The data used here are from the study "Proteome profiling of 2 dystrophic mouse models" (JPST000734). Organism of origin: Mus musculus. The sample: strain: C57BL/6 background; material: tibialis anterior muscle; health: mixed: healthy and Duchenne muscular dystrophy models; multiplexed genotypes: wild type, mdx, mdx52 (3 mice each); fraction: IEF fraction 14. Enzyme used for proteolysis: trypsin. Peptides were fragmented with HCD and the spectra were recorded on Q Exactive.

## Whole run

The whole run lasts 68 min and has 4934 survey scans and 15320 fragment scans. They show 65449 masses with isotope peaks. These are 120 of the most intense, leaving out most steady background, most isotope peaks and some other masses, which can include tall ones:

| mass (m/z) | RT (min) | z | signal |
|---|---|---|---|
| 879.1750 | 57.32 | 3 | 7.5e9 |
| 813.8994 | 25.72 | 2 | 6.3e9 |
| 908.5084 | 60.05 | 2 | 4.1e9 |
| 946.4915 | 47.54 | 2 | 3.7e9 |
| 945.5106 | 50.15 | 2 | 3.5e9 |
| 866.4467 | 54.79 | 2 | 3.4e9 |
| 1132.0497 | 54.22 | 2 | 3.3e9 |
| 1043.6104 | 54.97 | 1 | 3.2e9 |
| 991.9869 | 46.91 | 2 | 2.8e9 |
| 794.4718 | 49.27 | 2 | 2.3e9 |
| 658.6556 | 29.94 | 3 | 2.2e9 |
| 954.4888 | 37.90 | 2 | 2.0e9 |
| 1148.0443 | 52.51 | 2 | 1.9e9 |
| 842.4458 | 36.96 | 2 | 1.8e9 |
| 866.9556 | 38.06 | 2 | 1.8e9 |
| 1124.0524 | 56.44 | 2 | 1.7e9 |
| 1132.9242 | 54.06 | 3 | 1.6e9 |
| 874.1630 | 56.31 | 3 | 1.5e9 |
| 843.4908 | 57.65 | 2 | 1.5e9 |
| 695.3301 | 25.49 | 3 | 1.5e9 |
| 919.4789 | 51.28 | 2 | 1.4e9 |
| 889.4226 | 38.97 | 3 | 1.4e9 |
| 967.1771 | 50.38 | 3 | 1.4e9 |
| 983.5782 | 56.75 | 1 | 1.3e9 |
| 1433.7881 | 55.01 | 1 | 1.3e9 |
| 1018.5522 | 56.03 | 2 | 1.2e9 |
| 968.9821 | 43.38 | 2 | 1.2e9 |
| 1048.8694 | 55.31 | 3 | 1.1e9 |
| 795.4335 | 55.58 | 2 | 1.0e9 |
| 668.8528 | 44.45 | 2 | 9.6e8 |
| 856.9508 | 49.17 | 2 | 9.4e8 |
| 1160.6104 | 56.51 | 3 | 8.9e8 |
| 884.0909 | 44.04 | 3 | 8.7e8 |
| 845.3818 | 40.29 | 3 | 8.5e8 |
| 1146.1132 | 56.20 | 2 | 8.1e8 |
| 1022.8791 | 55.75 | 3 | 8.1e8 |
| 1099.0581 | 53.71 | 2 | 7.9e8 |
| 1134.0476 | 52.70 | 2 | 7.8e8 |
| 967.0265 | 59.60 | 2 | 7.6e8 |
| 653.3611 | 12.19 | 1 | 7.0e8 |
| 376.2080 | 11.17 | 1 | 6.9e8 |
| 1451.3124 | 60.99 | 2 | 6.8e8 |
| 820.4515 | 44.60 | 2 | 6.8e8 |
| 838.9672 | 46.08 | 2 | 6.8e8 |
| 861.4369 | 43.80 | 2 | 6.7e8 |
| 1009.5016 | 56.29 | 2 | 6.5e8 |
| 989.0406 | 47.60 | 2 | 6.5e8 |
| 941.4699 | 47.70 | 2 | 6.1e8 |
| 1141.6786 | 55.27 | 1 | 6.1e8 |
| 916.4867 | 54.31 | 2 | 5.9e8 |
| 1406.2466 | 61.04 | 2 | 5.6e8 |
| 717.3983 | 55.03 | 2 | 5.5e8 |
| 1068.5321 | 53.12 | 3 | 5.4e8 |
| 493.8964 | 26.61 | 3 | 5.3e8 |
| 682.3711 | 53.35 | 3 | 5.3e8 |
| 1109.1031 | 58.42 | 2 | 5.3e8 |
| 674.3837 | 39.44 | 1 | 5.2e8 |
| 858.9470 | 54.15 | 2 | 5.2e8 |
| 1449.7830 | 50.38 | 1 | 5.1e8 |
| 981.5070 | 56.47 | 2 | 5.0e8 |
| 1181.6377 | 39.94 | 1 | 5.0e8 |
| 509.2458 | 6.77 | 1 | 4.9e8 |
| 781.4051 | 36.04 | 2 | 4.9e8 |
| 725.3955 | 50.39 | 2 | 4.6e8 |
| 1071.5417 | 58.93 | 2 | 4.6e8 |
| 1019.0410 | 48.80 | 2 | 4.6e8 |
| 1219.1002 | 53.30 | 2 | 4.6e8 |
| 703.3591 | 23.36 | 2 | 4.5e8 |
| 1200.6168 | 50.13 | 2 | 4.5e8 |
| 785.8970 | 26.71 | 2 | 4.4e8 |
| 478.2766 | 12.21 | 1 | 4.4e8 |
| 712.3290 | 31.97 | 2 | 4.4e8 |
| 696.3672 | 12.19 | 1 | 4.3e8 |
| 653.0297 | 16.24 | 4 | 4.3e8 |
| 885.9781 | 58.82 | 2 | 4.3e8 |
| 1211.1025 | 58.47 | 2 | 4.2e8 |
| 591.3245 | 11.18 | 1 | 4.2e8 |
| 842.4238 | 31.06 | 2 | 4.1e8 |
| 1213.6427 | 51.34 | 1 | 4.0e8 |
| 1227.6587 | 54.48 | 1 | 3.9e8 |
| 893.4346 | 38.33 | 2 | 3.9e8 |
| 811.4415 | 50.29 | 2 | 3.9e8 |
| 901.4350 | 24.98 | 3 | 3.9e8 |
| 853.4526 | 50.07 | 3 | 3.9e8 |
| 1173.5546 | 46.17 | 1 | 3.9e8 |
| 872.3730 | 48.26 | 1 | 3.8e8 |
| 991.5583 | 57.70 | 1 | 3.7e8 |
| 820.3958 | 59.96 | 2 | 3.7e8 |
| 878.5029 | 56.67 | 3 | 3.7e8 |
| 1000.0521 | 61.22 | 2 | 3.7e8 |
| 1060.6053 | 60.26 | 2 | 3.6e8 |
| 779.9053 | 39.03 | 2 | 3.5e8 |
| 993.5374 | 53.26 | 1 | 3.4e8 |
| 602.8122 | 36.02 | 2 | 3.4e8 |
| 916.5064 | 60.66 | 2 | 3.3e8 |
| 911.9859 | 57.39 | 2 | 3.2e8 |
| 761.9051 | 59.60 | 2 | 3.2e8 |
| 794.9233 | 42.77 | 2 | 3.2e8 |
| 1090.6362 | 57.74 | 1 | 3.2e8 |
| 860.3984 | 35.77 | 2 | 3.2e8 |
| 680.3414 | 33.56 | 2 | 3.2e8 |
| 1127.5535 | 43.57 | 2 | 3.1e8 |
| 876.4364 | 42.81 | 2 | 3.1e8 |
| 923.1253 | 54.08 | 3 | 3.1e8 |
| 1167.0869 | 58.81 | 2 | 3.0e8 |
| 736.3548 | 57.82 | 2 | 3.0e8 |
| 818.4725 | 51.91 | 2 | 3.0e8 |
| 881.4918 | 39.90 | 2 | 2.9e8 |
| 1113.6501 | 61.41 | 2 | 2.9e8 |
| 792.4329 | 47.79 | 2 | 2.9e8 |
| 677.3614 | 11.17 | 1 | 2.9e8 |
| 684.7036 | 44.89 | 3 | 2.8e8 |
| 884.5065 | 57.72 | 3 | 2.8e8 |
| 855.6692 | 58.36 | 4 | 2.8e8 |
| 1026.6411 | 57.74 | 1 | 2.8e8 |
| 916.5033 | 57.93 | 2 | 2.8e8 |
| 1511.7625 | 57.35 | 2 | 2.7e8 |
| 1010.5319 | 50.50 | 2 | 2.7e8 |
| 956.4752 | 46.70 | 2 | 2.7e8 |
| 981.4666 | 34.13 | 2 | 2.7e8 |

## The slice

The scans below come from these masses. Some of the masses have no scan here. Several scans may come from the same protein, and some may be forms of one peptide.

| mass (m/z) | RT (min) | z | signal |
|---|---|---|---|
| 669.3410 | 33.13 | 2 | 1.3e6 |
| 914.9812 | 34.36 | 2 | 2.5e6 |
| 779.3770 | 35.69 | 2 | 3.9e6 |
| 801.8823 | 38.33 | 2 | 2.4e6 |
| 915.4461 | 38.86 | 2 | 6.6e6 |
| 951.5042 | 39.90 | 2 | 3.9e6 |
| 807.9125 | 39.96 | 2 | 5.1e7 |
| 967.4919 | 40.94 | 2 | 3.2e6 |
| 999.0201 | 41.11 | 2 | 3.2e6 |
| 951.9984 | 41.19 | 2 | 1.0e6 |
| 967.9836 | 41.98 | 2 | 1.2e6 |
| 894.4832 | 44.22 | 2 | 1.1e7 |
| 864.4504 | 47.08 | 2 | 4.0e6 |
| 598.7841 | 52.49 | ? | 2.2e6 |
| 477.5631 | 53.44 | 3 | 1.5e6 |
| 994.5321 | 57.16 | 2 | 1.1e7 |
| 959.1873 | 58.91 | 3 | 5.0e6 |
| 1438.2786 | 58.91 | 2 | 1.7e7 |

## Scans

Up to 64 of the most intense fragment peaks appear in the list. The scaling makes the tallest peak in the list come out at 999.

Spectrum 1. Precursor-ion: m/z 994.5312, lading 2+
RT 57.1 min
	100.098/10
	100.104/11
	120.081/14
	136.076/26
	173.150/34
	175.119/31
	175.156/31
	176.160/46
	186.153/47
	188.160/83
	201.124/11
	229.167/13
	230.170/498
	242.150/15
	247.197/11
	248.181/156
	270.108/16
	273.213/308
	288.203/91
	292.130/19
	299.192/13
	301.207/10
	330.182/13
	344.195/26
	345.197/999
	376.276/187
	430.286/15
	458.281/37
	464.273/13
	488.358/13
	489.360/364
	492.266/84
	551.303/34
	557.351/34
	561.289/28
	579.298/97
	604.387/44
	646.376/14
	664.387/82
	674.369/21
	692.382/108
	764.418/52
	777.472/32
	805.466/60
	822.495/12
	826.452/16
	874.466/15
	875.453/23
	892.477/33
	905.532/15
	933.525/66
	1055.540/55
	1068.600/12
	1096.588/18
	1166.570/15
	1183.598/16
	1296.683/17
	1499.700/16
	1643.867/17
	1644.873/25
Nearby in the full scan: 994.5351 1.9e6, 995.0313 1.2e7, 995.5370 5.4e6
Interpretation: (tmt)-N(deam)FSLLQYQC(cam)DLK(tmt)
Estimated confidence: secure
Assigned peaks:
ion	m/z
imm(F)	120.081
imm(Y)	136.076
internal-SL	201.124
whole tag	230.170
internal-LQ	242.150
internal-QY	292.130
b1	345.197
y1	376.276
a2	464.273
y2	489.360
b2	492.266
a3	551.303
b3-H2O	561.289
b3	579.298
y3	604.387
a4	664.387
b4-H2O	674.369
b4	692.382
y4	764.418
a5	777.472
b5	805.466
y5-H2O	874.466
y5-NH3	875.453
y5	892.477
a6	905.532
b6	933.525
y6	1055.540
a7	1068.600
b7	1096.588
y7-NH3	1166.570
y7	1183.598
y8	1296.683
b10	1499.700
y11	1643.867
y11 isotope	1644.873

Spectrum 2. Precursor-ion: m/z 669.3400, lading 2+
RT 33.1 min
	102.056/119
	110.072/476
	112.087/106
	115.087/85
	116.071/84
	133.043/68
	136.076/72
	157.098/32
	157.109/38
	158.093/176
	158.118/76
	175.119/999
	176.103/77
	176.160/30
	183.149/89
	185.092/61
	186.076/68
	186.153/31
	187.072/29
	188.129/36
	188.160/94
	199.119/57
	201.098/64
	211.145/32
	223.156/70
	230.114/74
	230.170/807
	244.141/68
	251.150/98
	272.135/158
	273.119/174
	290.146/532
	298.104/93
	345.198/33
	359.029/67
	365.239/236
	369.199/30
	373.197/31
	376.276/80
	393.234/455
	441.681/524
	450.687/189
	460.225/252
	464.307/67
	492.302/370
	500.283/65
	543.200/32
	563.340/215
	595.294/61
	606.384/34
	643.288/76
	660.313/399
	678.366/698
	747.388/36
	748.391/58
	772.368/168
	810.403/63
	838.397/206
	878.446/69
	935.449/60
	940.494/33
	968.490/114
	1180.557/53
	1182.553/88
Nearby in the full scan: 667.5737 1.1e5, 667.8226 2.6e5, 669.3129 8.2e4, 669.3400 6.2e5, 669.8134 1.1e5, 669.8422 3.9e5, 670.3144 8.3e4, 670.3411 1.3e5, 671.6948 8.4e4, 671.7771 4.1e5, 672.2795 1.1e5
Interpretation: (tmt)-YVADC(cam)PIN(deam)R
Estimated confidence: probable
Assigned peaks:
ion	m/z
imm(R-NH3)	112.087
imm(C(cam))	133.043
imm(Y)	136.076
y1-H2O	157.109
y1-NH3	158.093
y1	175.119
internal-PI-CO	183.149
internal-AD	187.072
internal-PI	211.145
whole tag	230.170
y2-H2O	272.135
y2-NH3	273.119
y2	290.146
a1	365.239
b1	393.234
a2	464.307
b2	492.302
y4	500.283
b3	563.340
y5-NH3	643.288
y5	660.313
b4	678.366
a5	810.403
b5	838.397
b6	935.449

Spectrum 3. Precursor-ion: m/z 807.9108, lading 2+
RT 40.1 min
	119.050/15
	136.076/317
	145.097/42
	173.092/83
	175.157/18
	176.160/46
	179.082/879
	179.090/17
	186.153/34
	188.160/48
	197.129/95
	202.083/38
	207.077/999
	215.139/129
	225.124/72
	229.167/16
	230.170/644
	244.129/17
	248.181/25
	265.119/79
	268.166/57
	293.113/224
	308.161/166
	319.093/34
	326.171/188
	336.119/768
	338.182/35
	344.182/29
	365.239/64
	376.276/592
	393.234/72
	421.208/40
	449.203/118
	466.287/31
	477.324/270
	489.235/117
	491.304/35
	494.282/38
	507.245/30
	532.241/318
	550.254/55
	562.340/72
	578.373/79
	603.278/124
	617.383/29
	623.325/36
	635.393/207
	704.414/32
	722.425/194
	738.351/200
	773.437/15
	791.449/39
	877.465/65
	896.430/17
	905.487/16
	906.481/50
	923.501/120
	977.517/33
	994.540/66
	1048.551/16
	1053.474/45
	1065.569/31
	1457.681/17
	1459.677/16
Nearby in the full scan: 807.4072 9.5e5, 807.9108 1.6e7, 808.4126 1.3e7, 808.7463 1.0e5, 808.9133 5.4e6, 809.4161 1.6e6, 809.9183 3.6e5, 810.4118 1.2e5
Interpretation: (tmt)-YTEDWEADK(tmt)
Estimated confidence: secure
Assigned peaks:
ion	m/z
imm(Y)	136.076
whole tag	230.170
a1	365.239
y1	376.276
b1	393.234
a2	466.287
y2	491.304
b2	494.282
y3	562.340
y8-NH3 2+	603.278
b3	623.325
b4	738.351
y5	877.465
b6	1053.474

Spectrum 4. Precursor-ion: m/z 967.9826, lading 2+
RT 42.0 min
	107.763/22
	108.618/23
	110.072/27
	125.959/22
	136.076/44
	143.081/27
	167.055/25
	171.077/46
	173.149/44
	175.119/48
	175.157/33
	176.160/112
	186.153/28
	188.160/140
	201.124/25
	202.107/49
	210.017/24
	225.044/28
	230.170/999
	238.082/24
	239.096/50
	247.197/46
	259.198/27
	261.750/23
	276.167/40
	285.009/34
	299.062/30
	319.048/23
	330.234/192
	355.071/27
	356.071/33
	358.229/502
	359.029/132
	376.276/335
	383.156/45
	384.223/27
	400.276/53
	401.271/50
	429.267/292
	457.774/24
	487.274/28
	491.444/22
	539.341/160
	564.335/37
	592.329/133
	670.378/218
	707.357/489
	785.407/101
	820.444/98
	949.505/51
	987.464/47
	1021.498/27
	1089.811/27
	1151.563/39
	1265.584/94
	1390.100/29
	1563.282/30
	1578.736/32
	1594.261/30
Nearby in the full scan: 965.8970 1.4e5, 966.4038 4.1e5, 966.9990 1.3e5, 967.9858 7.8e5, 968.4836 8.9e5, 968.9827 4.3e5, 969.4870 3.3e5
Interpretation: (tmt)-QAYDLQSDN(deam)MYK(tmt)
Estimated confidence: secure
Assigned peaks:
ion	m/z
imm(Y)	136.076
whole tag	230.170
a1	330.234
b1	358.229
y1	376.276
a2	401.271
b2	429.267
y2	539.341
a3	564.335
b3	592.329
y3	670.378
b4	707.357
y4	785.407
b5	820.444
y6	987.464
b9	1265.584

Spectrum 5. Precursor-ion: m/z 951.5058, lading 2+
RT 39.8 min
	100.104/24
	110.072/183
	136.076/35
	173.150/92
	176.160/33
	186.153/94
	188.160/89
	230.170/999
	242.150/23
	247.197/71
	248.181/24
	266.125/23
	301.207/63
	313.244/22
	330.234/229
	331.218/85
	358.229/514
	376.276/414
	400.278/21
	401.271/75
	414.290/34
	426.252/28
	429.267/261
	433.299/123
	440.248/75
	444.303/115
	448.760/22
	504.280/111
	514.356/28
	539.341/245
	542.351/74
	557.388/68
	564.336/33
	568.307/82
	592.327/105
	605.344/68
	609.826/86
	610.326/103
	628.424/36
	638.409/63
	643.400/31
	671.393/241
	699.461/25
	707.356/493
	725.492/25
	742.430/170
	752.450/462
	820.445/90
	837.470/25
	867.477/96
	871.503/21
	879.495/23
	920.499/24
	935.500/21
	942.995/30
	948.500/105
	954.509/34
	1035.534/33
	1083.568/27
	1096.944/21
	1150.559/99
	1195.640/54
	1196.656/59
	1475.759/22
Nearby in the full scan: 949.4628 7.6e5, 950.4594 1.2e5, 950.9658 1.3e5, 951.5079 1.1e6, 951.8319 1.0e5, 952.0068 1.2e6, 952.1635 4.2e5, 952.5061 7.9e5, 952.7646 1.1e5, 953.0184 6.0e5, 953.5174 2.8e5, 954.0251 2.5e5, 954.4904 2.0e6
Interpretation: (tmt)-QAYDLQSDNVYK(tmt)
Estimated confidence: secure
Assigned peaks:
ion	m/z
imm(Y)	136.076
whole tag	230.170
internal-LQ	242.150
a1	330.234
b1	358.229
y1	376.276
a2	401.271
b2	429.267
y2	539.341
a3	564.336
b3	592.327
y3	638.409
b4	707.356
y4	752.450
b5	820.445
y5	867.477
a6	920.499
parent-NH3 2+	942.995
b6	948.500
y6	954.509
b7	1035.534
b8	1150.559

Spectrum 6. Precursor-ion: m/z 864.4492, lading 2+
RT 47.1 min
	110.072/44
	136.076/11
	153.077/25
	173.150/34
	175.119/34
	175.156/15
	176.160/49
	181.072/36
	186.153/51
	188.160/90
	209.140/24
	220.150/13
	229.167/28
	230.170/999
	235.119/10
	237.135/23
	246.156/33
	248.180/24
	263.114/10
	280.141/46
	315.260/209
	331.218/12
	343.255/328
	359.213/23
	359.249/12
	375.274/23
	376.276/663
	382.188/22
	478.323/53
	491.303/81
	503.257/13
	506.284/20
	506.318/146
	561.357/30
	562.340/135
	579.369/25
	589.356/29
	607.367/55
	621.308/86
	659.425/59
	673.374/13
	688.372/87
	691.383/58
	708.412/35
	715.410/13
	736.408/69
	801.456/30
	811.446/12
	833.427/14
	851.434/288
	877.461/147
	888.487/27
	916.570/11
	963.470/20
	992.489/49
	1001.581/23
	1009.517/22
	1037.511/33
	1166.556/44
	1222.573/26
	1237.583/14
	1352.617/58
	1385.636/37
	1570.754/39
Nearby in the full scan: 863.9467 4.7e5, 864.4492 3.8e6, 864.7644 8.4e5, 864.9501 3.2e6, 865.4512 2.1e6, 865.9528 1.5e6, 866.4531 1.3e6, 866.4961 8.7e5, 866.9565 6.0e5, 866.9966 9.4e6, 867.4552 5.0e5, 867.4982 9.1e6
Against scan 3, this peptide measures about 113.08 Da heavier. Recurring here: that scan's y1, y2, y3 and y5. Shifted by that mass: that scan's b1 to 506.318 (b2 here), b2 to 607.367 (b3 here), b3 to 736.408 (b4 here), b4 to 851.434 (b5 here), b6 to 1166.556 (b7 here).
Interpretation: (tmt)-LYTEDWEADK(tmt)
Estimated confidence: secure
Assigned peaks:
ion	m/z
imm(Y)	136.076
whole tag	230.170
a1	315.260
b1	343.255
y1-NH3	359.249
y1	376.276
a2	478.323
y2	491.303
b2	506.318
y3	562.340
a3	579.369
b3-H2O	589.356
b3	607.367
y4-H2O	673.374
y4	691.383
a4	708.412
b4	736.408
b5-H2O	833.427
b5	851.434
y5	877.461
y6	992.489
a6	1009.517
b6	1037.511
b7	1166.556
y8	1222.573
b8	1237.583
b9	1352.617
y9	1385.636

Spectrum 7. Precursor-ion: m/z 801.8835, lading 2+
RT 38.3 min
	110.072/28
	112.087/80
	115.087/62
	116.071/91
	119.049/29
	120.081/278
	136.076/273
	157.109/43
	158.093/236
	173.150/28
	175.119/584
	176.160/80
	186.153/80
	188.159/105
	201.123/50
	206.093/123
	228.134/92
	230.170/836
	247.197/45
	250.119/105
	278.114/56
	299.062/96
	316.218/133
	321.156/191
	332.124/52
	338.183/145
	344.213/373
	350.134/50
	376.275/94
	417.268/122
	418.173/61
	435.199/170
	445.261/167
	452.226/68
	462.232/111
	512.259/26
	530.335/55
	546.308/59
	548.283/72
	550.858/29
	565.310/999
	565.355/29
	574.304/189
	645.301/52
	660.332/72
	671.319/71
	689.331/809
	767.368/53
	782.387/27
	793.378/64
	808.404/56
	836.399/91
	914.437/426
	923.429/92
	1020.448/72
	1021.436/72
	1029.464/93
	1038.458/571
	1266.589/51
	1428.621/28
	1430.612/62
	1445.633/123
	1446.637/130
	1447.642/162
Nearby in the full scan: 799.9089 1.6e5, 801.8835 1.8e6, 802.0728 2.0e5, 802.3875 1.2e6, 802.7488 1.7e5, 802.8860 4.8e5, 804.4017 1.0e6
Interpretation: (tmt)-NTQ(deam)DFSDINYR
Estimated confidence: secure
Assigned peaks:
ion	m/z
imm(R-NH3)	112.087
imm(F)	120.081
imm(Y)	136.076
y1-H2O	157.109
y1-NH3	158.093
y1	175.119
internal-IN	228.134
whole tag	230.170
internal-NY-CO	250.119
internal-NY	278.114
a1	316.218
y2-NH3	321.156
internal-DFS-H2O	332.124
y2	338.183
b1	344.213
internal-DFS	350.134
a2	417.268
y3-NH3	435.199
b2	445.261
y3	452.226
a3	546.308
y4-NH3	548.283
y4	565.310
b3	574.304
b4-H2O	671.319
b4	689.331
y6	767.368
parent-NH3 2+	793.378
a5	808.404
b5	836.399
y7	914.437
b6	923.429
b7-H2O	1020.448
b7-NH3	1021.436
y8	1029.464
b7	1038.458

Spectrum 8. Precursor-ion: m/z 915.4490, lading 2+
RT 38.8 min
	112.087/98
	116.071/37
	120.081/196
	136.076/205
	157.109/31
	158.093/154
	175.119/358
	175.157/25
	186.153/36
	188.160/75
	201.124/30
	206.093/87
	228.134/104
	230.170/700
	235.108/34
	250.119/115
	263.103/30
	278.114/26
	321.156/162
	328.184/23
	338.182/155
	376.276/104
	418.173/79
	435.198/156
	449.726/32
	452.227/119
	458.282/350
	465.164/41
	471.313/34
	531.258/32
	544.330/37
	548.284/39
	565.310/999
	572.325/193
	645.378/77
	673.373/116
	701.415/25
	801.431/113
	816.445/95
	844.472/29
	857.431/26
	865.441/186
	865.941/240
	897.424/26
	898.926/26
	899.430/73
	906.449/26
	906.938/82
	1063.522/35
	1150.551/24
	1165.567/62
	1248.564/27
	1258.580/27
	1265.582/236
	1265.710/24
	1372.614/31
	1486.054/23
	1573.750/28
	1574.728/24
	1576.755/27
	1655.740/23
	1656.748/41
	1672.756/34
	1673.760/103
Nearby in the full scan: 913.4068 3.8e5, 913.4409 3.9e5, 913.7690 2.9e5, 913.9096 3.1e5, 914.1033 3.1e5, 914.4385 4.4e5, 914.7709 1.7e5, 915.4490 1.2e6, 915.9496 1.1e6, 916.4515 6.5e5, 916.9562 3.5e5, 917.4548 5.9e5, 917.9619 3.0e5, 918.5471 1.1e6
Against scan 7, this peptide measures about 227.13 Da heavier. Shared peaks include scan 7's y1, y2, y3 and y4. Shifted by that mass: that scan's b3 to 801.431 (b4 here), b5 to 1063.522 (b6 here), b6 to 1150.551 (b7 here), b7 to 1265.582 (b8 here).
Interpretation: (tmt)-K(succ)NTQDFSDINYR
Estimated confidence: probable
Assigned peaks:
ion	m/z
imm(R-NH3)	112.087
imm(F)	120.081
imm(Y)	136.076
y1-H2O	157.109
y1-NH3	158.093
y1	175.119
internal-IN	228.134
whole tag	230.170
internal-FS	235.108
internal-NY-CO	250.119
internal-DF	263.103
internal-NY	278.114
y2-NH3	321.156
y2	338.182
y3-NH3	435.198
y3	452.227
b1	458.282
internal-DFSD	465.164
a2	544.330
y4-NH3	548.284
y4	565.310
b2	572.325
a3	645.378
b3	673.373
b4	801.431
b5-NH3	899.430
parent-H2O 2+	906.449
parent-NH3 2+	906.938
b6	1063.522
b7	1150.551
b8-NH3	1248.564
y10	1258.580
b8	1265.582
y11	1372.614

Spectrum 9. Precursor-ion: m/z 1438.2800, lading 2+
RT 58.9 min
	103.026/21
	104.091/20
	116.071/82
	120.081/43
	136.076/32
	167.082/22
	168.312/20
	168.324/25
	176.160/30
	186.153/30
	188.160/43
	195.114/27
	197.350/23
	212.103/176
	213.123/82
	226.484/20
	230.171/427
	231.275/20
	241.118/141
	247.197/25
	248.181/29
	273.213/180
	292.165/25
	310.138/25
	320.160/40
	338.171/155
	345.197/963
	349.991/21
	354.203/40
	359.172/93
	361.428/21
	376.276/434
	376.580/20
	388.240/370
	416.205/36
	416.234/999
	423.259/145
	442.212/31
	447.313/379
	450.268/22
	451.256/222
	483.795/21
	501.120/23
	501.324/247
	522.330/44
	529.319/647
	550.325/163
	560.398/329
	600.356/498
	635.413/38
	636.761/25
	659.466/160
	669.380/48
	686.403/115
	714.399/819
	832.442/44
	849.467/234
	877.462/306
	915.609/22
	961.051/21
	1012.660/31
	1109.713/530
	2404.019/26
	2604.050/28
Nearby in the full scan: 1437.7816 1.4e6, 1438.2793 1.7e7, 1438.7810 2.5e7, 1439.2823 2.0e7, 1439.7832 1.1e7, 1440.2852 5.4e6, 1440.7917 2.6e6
Interpretation: (tmt)-DALANYPNFTSVEDPPE(me)IVLAK(tmt)
Estimated confidence: probable
Assigned peaks:
ion	m/z
imm(F)	120.081
imm(Y)	136.076
internal-PP	195.114
internal-PN	212.103
internal-PE(me)-CO	213.123
whole tag	230.171
internal-PE(me)	241.118
internal-DPP	310.138
internal-PPE(me)-H2O	320.160
internal-PPE(me)	338.171
b1	345.197
internal-PE(me)I	354.203
internal-PNF	359.172
y1	376.276
a2	388.240
b2	416.234
y2	447.313
internal-PPE(me)I	451.256
a3	501.324
b3	529.319
internal-PPE(me)IV	550.325
y3	560.398
b4	600.356
y4	659.466
a5	686.403
b5	714.399
a6	849.467
b6	877.462
y6	915.609
y7	1012.660
y8	1109.713

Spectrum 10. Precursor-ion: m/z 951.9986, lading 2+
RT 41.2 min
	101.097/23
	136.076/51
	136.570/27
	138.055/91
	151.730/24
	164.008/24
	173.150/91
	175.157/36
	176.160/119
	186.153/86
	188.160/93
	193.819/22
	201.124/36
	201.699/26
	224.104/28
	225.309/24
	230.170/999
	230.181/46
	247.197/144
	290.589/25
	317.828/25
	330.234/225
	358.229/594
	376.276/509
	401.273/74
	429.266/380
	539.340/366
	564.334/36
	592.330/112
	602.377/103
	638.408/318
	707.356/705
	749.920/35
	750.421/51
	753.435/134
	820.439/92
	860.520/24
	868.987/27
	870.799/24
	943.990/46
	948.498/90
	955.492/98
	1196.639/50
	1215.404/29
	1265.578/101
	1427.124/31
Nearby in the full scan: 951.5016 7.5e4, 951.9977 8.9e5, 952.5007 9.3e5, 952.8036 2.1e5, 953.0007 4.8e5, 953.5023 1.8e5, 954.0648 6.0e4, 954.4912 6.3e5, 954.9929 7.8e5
Against scan 5, the neutral mass is about 0.99 Da heavier. Shared peaks include scan 5's b2, b3, b4, b5, b6, y1, y2 and y3. Shifted by that mass: scan 5's y4 to 753.435, y6 to 955.492.
Interpretation: (tmt)-QAYDLQSDN(deam)VYK(tmt)
Estimated confidence: secure
Assigned peaks:
ion	m/z
imm(Y)	136.076
whole tag	230.170
a1	330.234
b1	358.229
y1	376.276
a2	401.273
b2	429.266
y2	539.340
a3	564.334
b3	592.330
y3	638.408
b4	707.356
y4	753.435
b5	820.439
b6	948.498
y6	955.492
y8	1196.639
b9	1265.578

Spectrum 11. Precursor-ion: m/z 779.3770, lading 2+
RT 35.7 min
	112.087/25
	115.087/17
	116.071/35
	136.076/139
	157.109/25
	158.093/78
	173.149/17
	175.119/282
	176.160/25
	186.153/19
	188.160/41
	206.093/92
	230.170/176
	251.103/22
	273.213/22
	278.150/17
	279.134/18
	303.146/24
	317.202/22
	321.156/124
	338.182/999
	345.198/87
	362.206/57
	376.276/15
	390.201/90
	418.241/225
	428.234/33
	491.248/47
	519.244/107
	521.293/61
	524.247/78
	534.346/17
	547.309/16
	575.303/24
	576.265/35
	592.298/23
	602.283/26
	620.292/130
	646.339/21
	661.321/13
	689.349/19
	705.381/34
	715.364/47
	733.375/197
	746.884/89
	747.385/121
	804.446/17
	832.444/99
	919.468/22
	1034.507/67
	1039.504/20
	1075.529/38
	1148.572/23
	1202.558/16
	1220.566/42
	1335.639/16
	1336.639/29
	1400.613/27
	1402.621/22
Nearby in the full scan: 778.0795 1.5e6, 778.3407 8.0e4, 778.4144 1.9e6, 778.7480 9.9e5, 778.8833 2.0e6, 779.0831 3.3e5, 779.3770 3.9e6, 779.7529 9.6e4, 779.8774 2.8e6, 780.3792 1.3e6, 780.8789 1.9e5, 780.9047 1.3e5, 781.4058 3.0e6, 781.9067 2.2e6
Interpretation: (tmt)-C(cam)Q(deam)TLVSDADYR
Estimated confidence: secure
Assigned peaks:
ion	m/z
imm(R-NH3)	112.087
imm(Y)	136.076
y1-H2O	157.109
y1-NH3	158.093
y1	175.119
whole tag	230.170
y2-NH3	321.156
y2	338.182
a1	362.206
b1	390.201
a2	491.248
b2	519.244
y4	524.247
y10-NH3 2+	576.265
a3	592.298
b3-H2O	602.283
b3	620.292
a4	705.381
b4-H2O	715.364
b4	733.375
a5	804.446
b5	832.444
b6	919.468
b7	1034.507
y9	1039.504
b9-H2O	1202.558
b9	1220.566

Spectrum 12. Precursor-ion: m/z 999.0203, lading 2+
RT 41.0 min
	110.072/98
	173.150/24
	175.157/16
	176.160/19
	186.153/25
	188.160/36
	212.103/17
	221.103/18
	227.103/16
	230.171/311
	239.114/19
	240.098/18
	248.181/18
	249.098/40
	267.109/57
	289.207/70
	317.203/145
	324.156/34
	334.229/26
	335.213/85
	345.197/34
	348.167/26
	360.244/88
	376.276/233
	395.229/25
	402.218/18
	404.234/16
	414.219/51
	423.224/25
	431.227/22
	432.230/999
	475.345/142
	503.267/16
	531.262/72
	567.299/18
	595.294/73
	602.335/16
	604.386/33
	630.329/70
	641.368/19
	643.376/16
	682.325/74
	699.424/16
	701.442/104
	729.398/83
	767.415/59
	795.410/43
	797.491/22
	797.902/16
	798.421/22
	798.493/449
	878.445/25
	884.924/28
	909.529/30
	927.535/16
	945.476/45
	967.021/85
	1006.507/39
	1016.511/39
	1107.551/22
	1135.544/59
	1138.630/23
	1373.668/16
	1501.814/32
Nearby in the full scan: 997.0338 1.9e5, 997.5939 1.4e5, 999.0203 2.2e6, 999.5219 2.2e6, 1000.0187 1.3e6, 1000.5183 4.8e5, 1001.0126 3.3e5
Interpretation: (tmt)-SN(deam)YSIM(ox)QEPPEVK(tmt)
Estimated confidence: secure
Assigned peaks:
ion	m/z
internal-EP	227.103
whole tag	230.171
a1	289.207
b1	317.203
internal-EPP	324.156
y1	376.276
a2	404.234
b2-H2O	414.219
internal-PPEV	423.224
b2	432.230
y2	475.345
a3	567.299
b3	595.294
y3	604.386
b4	682.325
y4	701.442
a5	767.415
b5	795.410
y5	798.493
b6-CH4SO	878.445
y6-H2O	909.529
y6	927.535
parent-CH4SO 2+	967.021
b7-CH4SO	1006.507
b8-CH4SO	1135.544
y8-CH4SO	1138.630
y11-CH4SO	1501.814

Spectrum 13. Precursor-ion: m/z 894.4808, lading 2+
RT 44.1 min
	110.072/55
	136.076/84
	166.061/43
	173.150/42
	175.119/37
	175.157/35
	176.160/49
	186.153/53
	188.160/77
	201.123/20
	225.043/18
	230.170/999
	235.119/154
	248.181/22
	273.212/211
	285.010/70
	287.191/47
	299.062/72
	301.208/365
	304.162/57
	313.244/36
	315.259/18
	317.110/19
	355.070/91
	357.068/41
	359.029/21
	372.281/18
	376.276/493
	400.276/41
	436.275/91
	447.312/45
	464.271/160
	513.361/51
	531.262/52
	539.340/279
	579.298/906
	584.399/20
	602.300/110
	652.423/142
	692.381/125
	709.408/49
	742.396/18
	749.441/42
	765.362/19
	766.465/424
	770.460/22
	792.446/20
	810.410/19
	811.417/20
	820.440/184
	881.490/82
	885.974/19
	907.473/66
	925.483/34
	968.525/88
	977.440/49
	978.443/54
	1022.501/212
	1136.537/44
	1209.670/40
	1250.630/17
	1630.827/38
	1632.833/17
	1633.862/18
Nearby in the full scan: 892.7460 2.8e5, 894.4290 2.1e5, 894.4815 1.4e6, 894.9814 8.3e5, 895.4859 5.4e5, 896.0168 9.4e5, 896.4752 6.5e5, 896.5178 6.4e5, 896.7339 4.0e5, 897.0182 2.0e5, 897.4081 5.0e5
Interpretation: (tmt)-AYDLQSDNLYK(tmt)
Estimated confidence: secure
Assigned peaks:
ion	m/z
imm(Y)	136.076
whole tag	230.170
a1	273.212
b1	301.208
internal-SDN	317.110
y1	376.276
a2	436.275
b2	464.271
y2	539.340
b3	579.298
y3	652.423
b4	692.381
y4-NH3	749.441
y4	766.465
a5	792.446
b5	820.440
y5	881.490
parent-NH3 2+	885.974
b6	907.473
y6	968.525
b7	1022.501
b8	1136.537
y8	1209.670

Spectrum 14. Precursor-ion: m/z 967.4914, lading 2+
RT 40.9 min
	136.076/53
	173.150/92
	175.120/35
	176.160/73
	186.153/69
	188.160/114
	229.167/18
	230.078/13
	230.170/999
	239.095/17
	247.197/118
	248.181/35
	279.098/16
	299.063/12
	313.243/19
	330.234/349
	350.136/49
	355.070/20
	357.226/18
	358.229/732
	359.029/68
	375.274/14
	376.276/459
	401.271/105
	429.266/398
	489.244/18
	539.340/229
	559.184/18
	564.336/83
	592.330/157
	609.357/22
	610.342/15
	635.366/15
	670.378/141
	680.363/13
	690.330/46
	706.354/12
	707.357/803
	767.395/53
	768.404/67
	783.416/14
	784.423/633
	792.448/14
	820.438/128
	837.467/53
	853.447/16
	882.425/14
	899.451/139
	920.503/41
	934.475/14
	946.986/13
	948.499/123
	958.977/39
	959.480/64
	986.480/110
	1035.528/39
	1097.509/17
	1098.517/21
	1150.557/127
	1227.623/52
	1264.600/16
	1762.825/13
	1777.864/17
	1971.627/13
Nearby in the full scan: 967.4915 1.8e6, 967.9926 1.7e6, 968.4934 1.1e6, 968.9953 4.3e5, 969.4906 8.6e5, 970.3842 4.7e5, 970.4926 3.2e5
Against scan 4, the neutral mass is about 0.98 Da lighter. The peaks in common include that scan's b1, b2, b3, b4, b5, y1, y2 and y3. Shifted by that mass: scan 4's b9 to 1264.600, y4 to 784.423, y6 to 986.480.
Interpretation: (tmt)-QAYDLQSDNMYK(tmt)
Estimated confidence: secure
Assigned peaks:
ion	m/z
imm(Y)	136.076
internal-DN	230.078
whole tag	230.170
internal-YD	279.098
a1	330.234
internal-AYD	350.136
b1	358.229
y1	376.276
a2	401.271
b2	429.266
y2	539.340
a3	564.336
b3	592.330
y3	670.378
b4-NH3	690.330
b4	707.357
y4-NH3	767.395
y4	784.423
a5	792.448
b5	820.438
y5-NH3	882.425
y5	899.451
a6	920.503
b6	948.499
parent-NH3 2+	958.977
parent-NH3 2+ isotope	959.480
y6	986.480
b7	1035.528
y7-NH3	1097.509
y7-NH3 isotope	1098.517
b8	1150.557
y8	1227.623
b9	1264.600

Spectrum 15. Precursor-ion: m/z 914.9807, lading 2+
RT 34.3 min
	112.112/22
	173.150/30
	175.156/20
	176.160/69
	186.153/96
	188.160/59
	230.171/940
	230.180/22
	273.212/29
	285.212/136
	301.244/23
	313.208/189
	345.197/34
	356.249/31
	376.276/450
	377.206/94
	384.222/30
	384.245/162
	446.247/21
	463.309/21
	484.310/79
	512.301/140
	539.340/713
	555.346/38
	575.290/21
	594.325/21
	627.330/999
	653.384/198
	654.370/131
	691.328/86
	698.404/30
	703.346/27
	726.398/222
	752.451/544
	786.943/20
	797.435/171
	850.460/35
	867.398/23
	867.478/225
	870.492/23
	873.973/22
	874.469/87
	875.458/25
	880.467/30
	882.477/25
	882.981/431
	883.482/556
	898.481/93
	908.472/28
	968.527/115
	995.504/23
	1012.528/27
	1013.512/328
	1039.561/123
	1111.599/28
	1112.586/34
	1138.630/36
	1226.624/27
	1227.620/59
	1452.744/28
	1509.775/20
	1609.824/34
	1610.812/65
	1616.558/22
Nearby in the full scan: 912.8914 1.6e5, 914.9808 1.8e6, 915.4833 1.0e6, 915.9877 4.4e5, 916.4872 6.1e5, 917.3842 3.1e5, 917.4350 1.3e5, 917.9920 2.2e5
Interpretation: (tmt)-M(ox)AQDVATN(deam)VNYK(tmt)
Estimated confidence: probable
Assigned peaks:
ion	m/z
whole tag	230.171
y1	376.276
b1	377.206
b2-CH4SO	384.245
b3-CH4SO	512.301
y2	539.340
y9 2+	627.330
y3	653.384
b4	691.328
b5-CH4SO	726.398
y4	752.451
b6-CH4SO	797.435
y5	867.478
parent-CH4SO 2+	882.981
parent-CH4SO 2+ isotope	883.482
b7-CH4SO	898.481
y6	968.527
b8-CH4SO	1013.512
y7	1039.561
b9-CH4SO	1112.586
y8	1138.630
b10-CH4SO	1226.624
y11	1452.744

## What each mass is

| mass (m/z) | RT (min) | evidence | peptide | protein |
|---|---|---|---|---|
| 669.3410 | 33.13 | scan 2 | (tmt)-YVADC(cam)PIN(deam)R | Neb |
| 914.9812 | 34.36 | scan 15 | (tmt)-M(ox)AQDVATN(deam)VNYK(tmt) | Neb |
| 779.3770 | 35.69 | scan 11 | (tmt)-C(cam)Q(deam)TLVSDADYR | Neb |
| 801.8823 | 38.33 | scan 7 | (tmt)-NTQ(deam)DFSDINYR | Neb |
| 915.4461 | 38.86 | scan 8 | (tmt)-K(succ)NTQDFSDINYR | Neb |
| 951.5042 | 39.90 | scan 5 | (tmt)-QAYDLQSDNVYK(tmt) | Neb |
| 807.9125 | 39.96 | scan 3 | (tmt)-YTEDWEADK(tmt) | Neb |
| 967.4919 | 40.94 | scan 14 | (tmt)-QAYDLQSDNMYK(tmt) | Neb |
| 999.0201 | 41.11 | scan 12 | (tmt)-SN(deam)YSIM(ox)QEPPEVK(tmt) | Neb |
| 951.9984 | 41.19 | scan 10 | (tmt)-QAYDLQSDN(deam)VYK(tmt) | Neb |
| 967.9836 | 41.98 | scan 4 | (tmt)-QAYDLQSDN(deam)MYK(tmt) | Neb |
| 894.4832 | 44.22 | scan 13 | (tmt)-AYDLQSDNLYK(tmt) | Neb |
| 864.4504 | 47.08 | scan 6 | (tmt)-LYTEDWEADK(tmt) | Neb |
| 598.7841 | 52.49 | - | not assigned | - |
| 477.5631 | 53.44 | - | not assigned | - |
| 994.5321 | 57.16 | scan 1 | (tmt)-N(deam)FSLLQYQC(cam)DLK(tmt) | Neb |
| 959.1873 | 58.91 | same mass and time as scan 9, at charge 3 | (tmt)-DALANYPNFTSVEDPPE(me)IVLAK(tmt) | Neb |
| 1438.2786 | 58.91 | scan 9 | (tmt)-DALANYPNFTSVEDPPE(me)IVLAK(tmt) | Neb |

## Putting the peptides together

- Scans 1, 2, 3, 4, 5, 6, 7, 8, 9, 10, 11, 12, 13, 14 and 15: 13 peptides of Nebulin (Neb, A0A571BF58). These scans cover residues 201-210, 1390-1401, 2610-2620, 2640-2651, 2883-2894, 3613-3623, 5116-5137, 6108-6116, 6459-6471, 6872-6883 and 7315-7326 of its 7523 residues.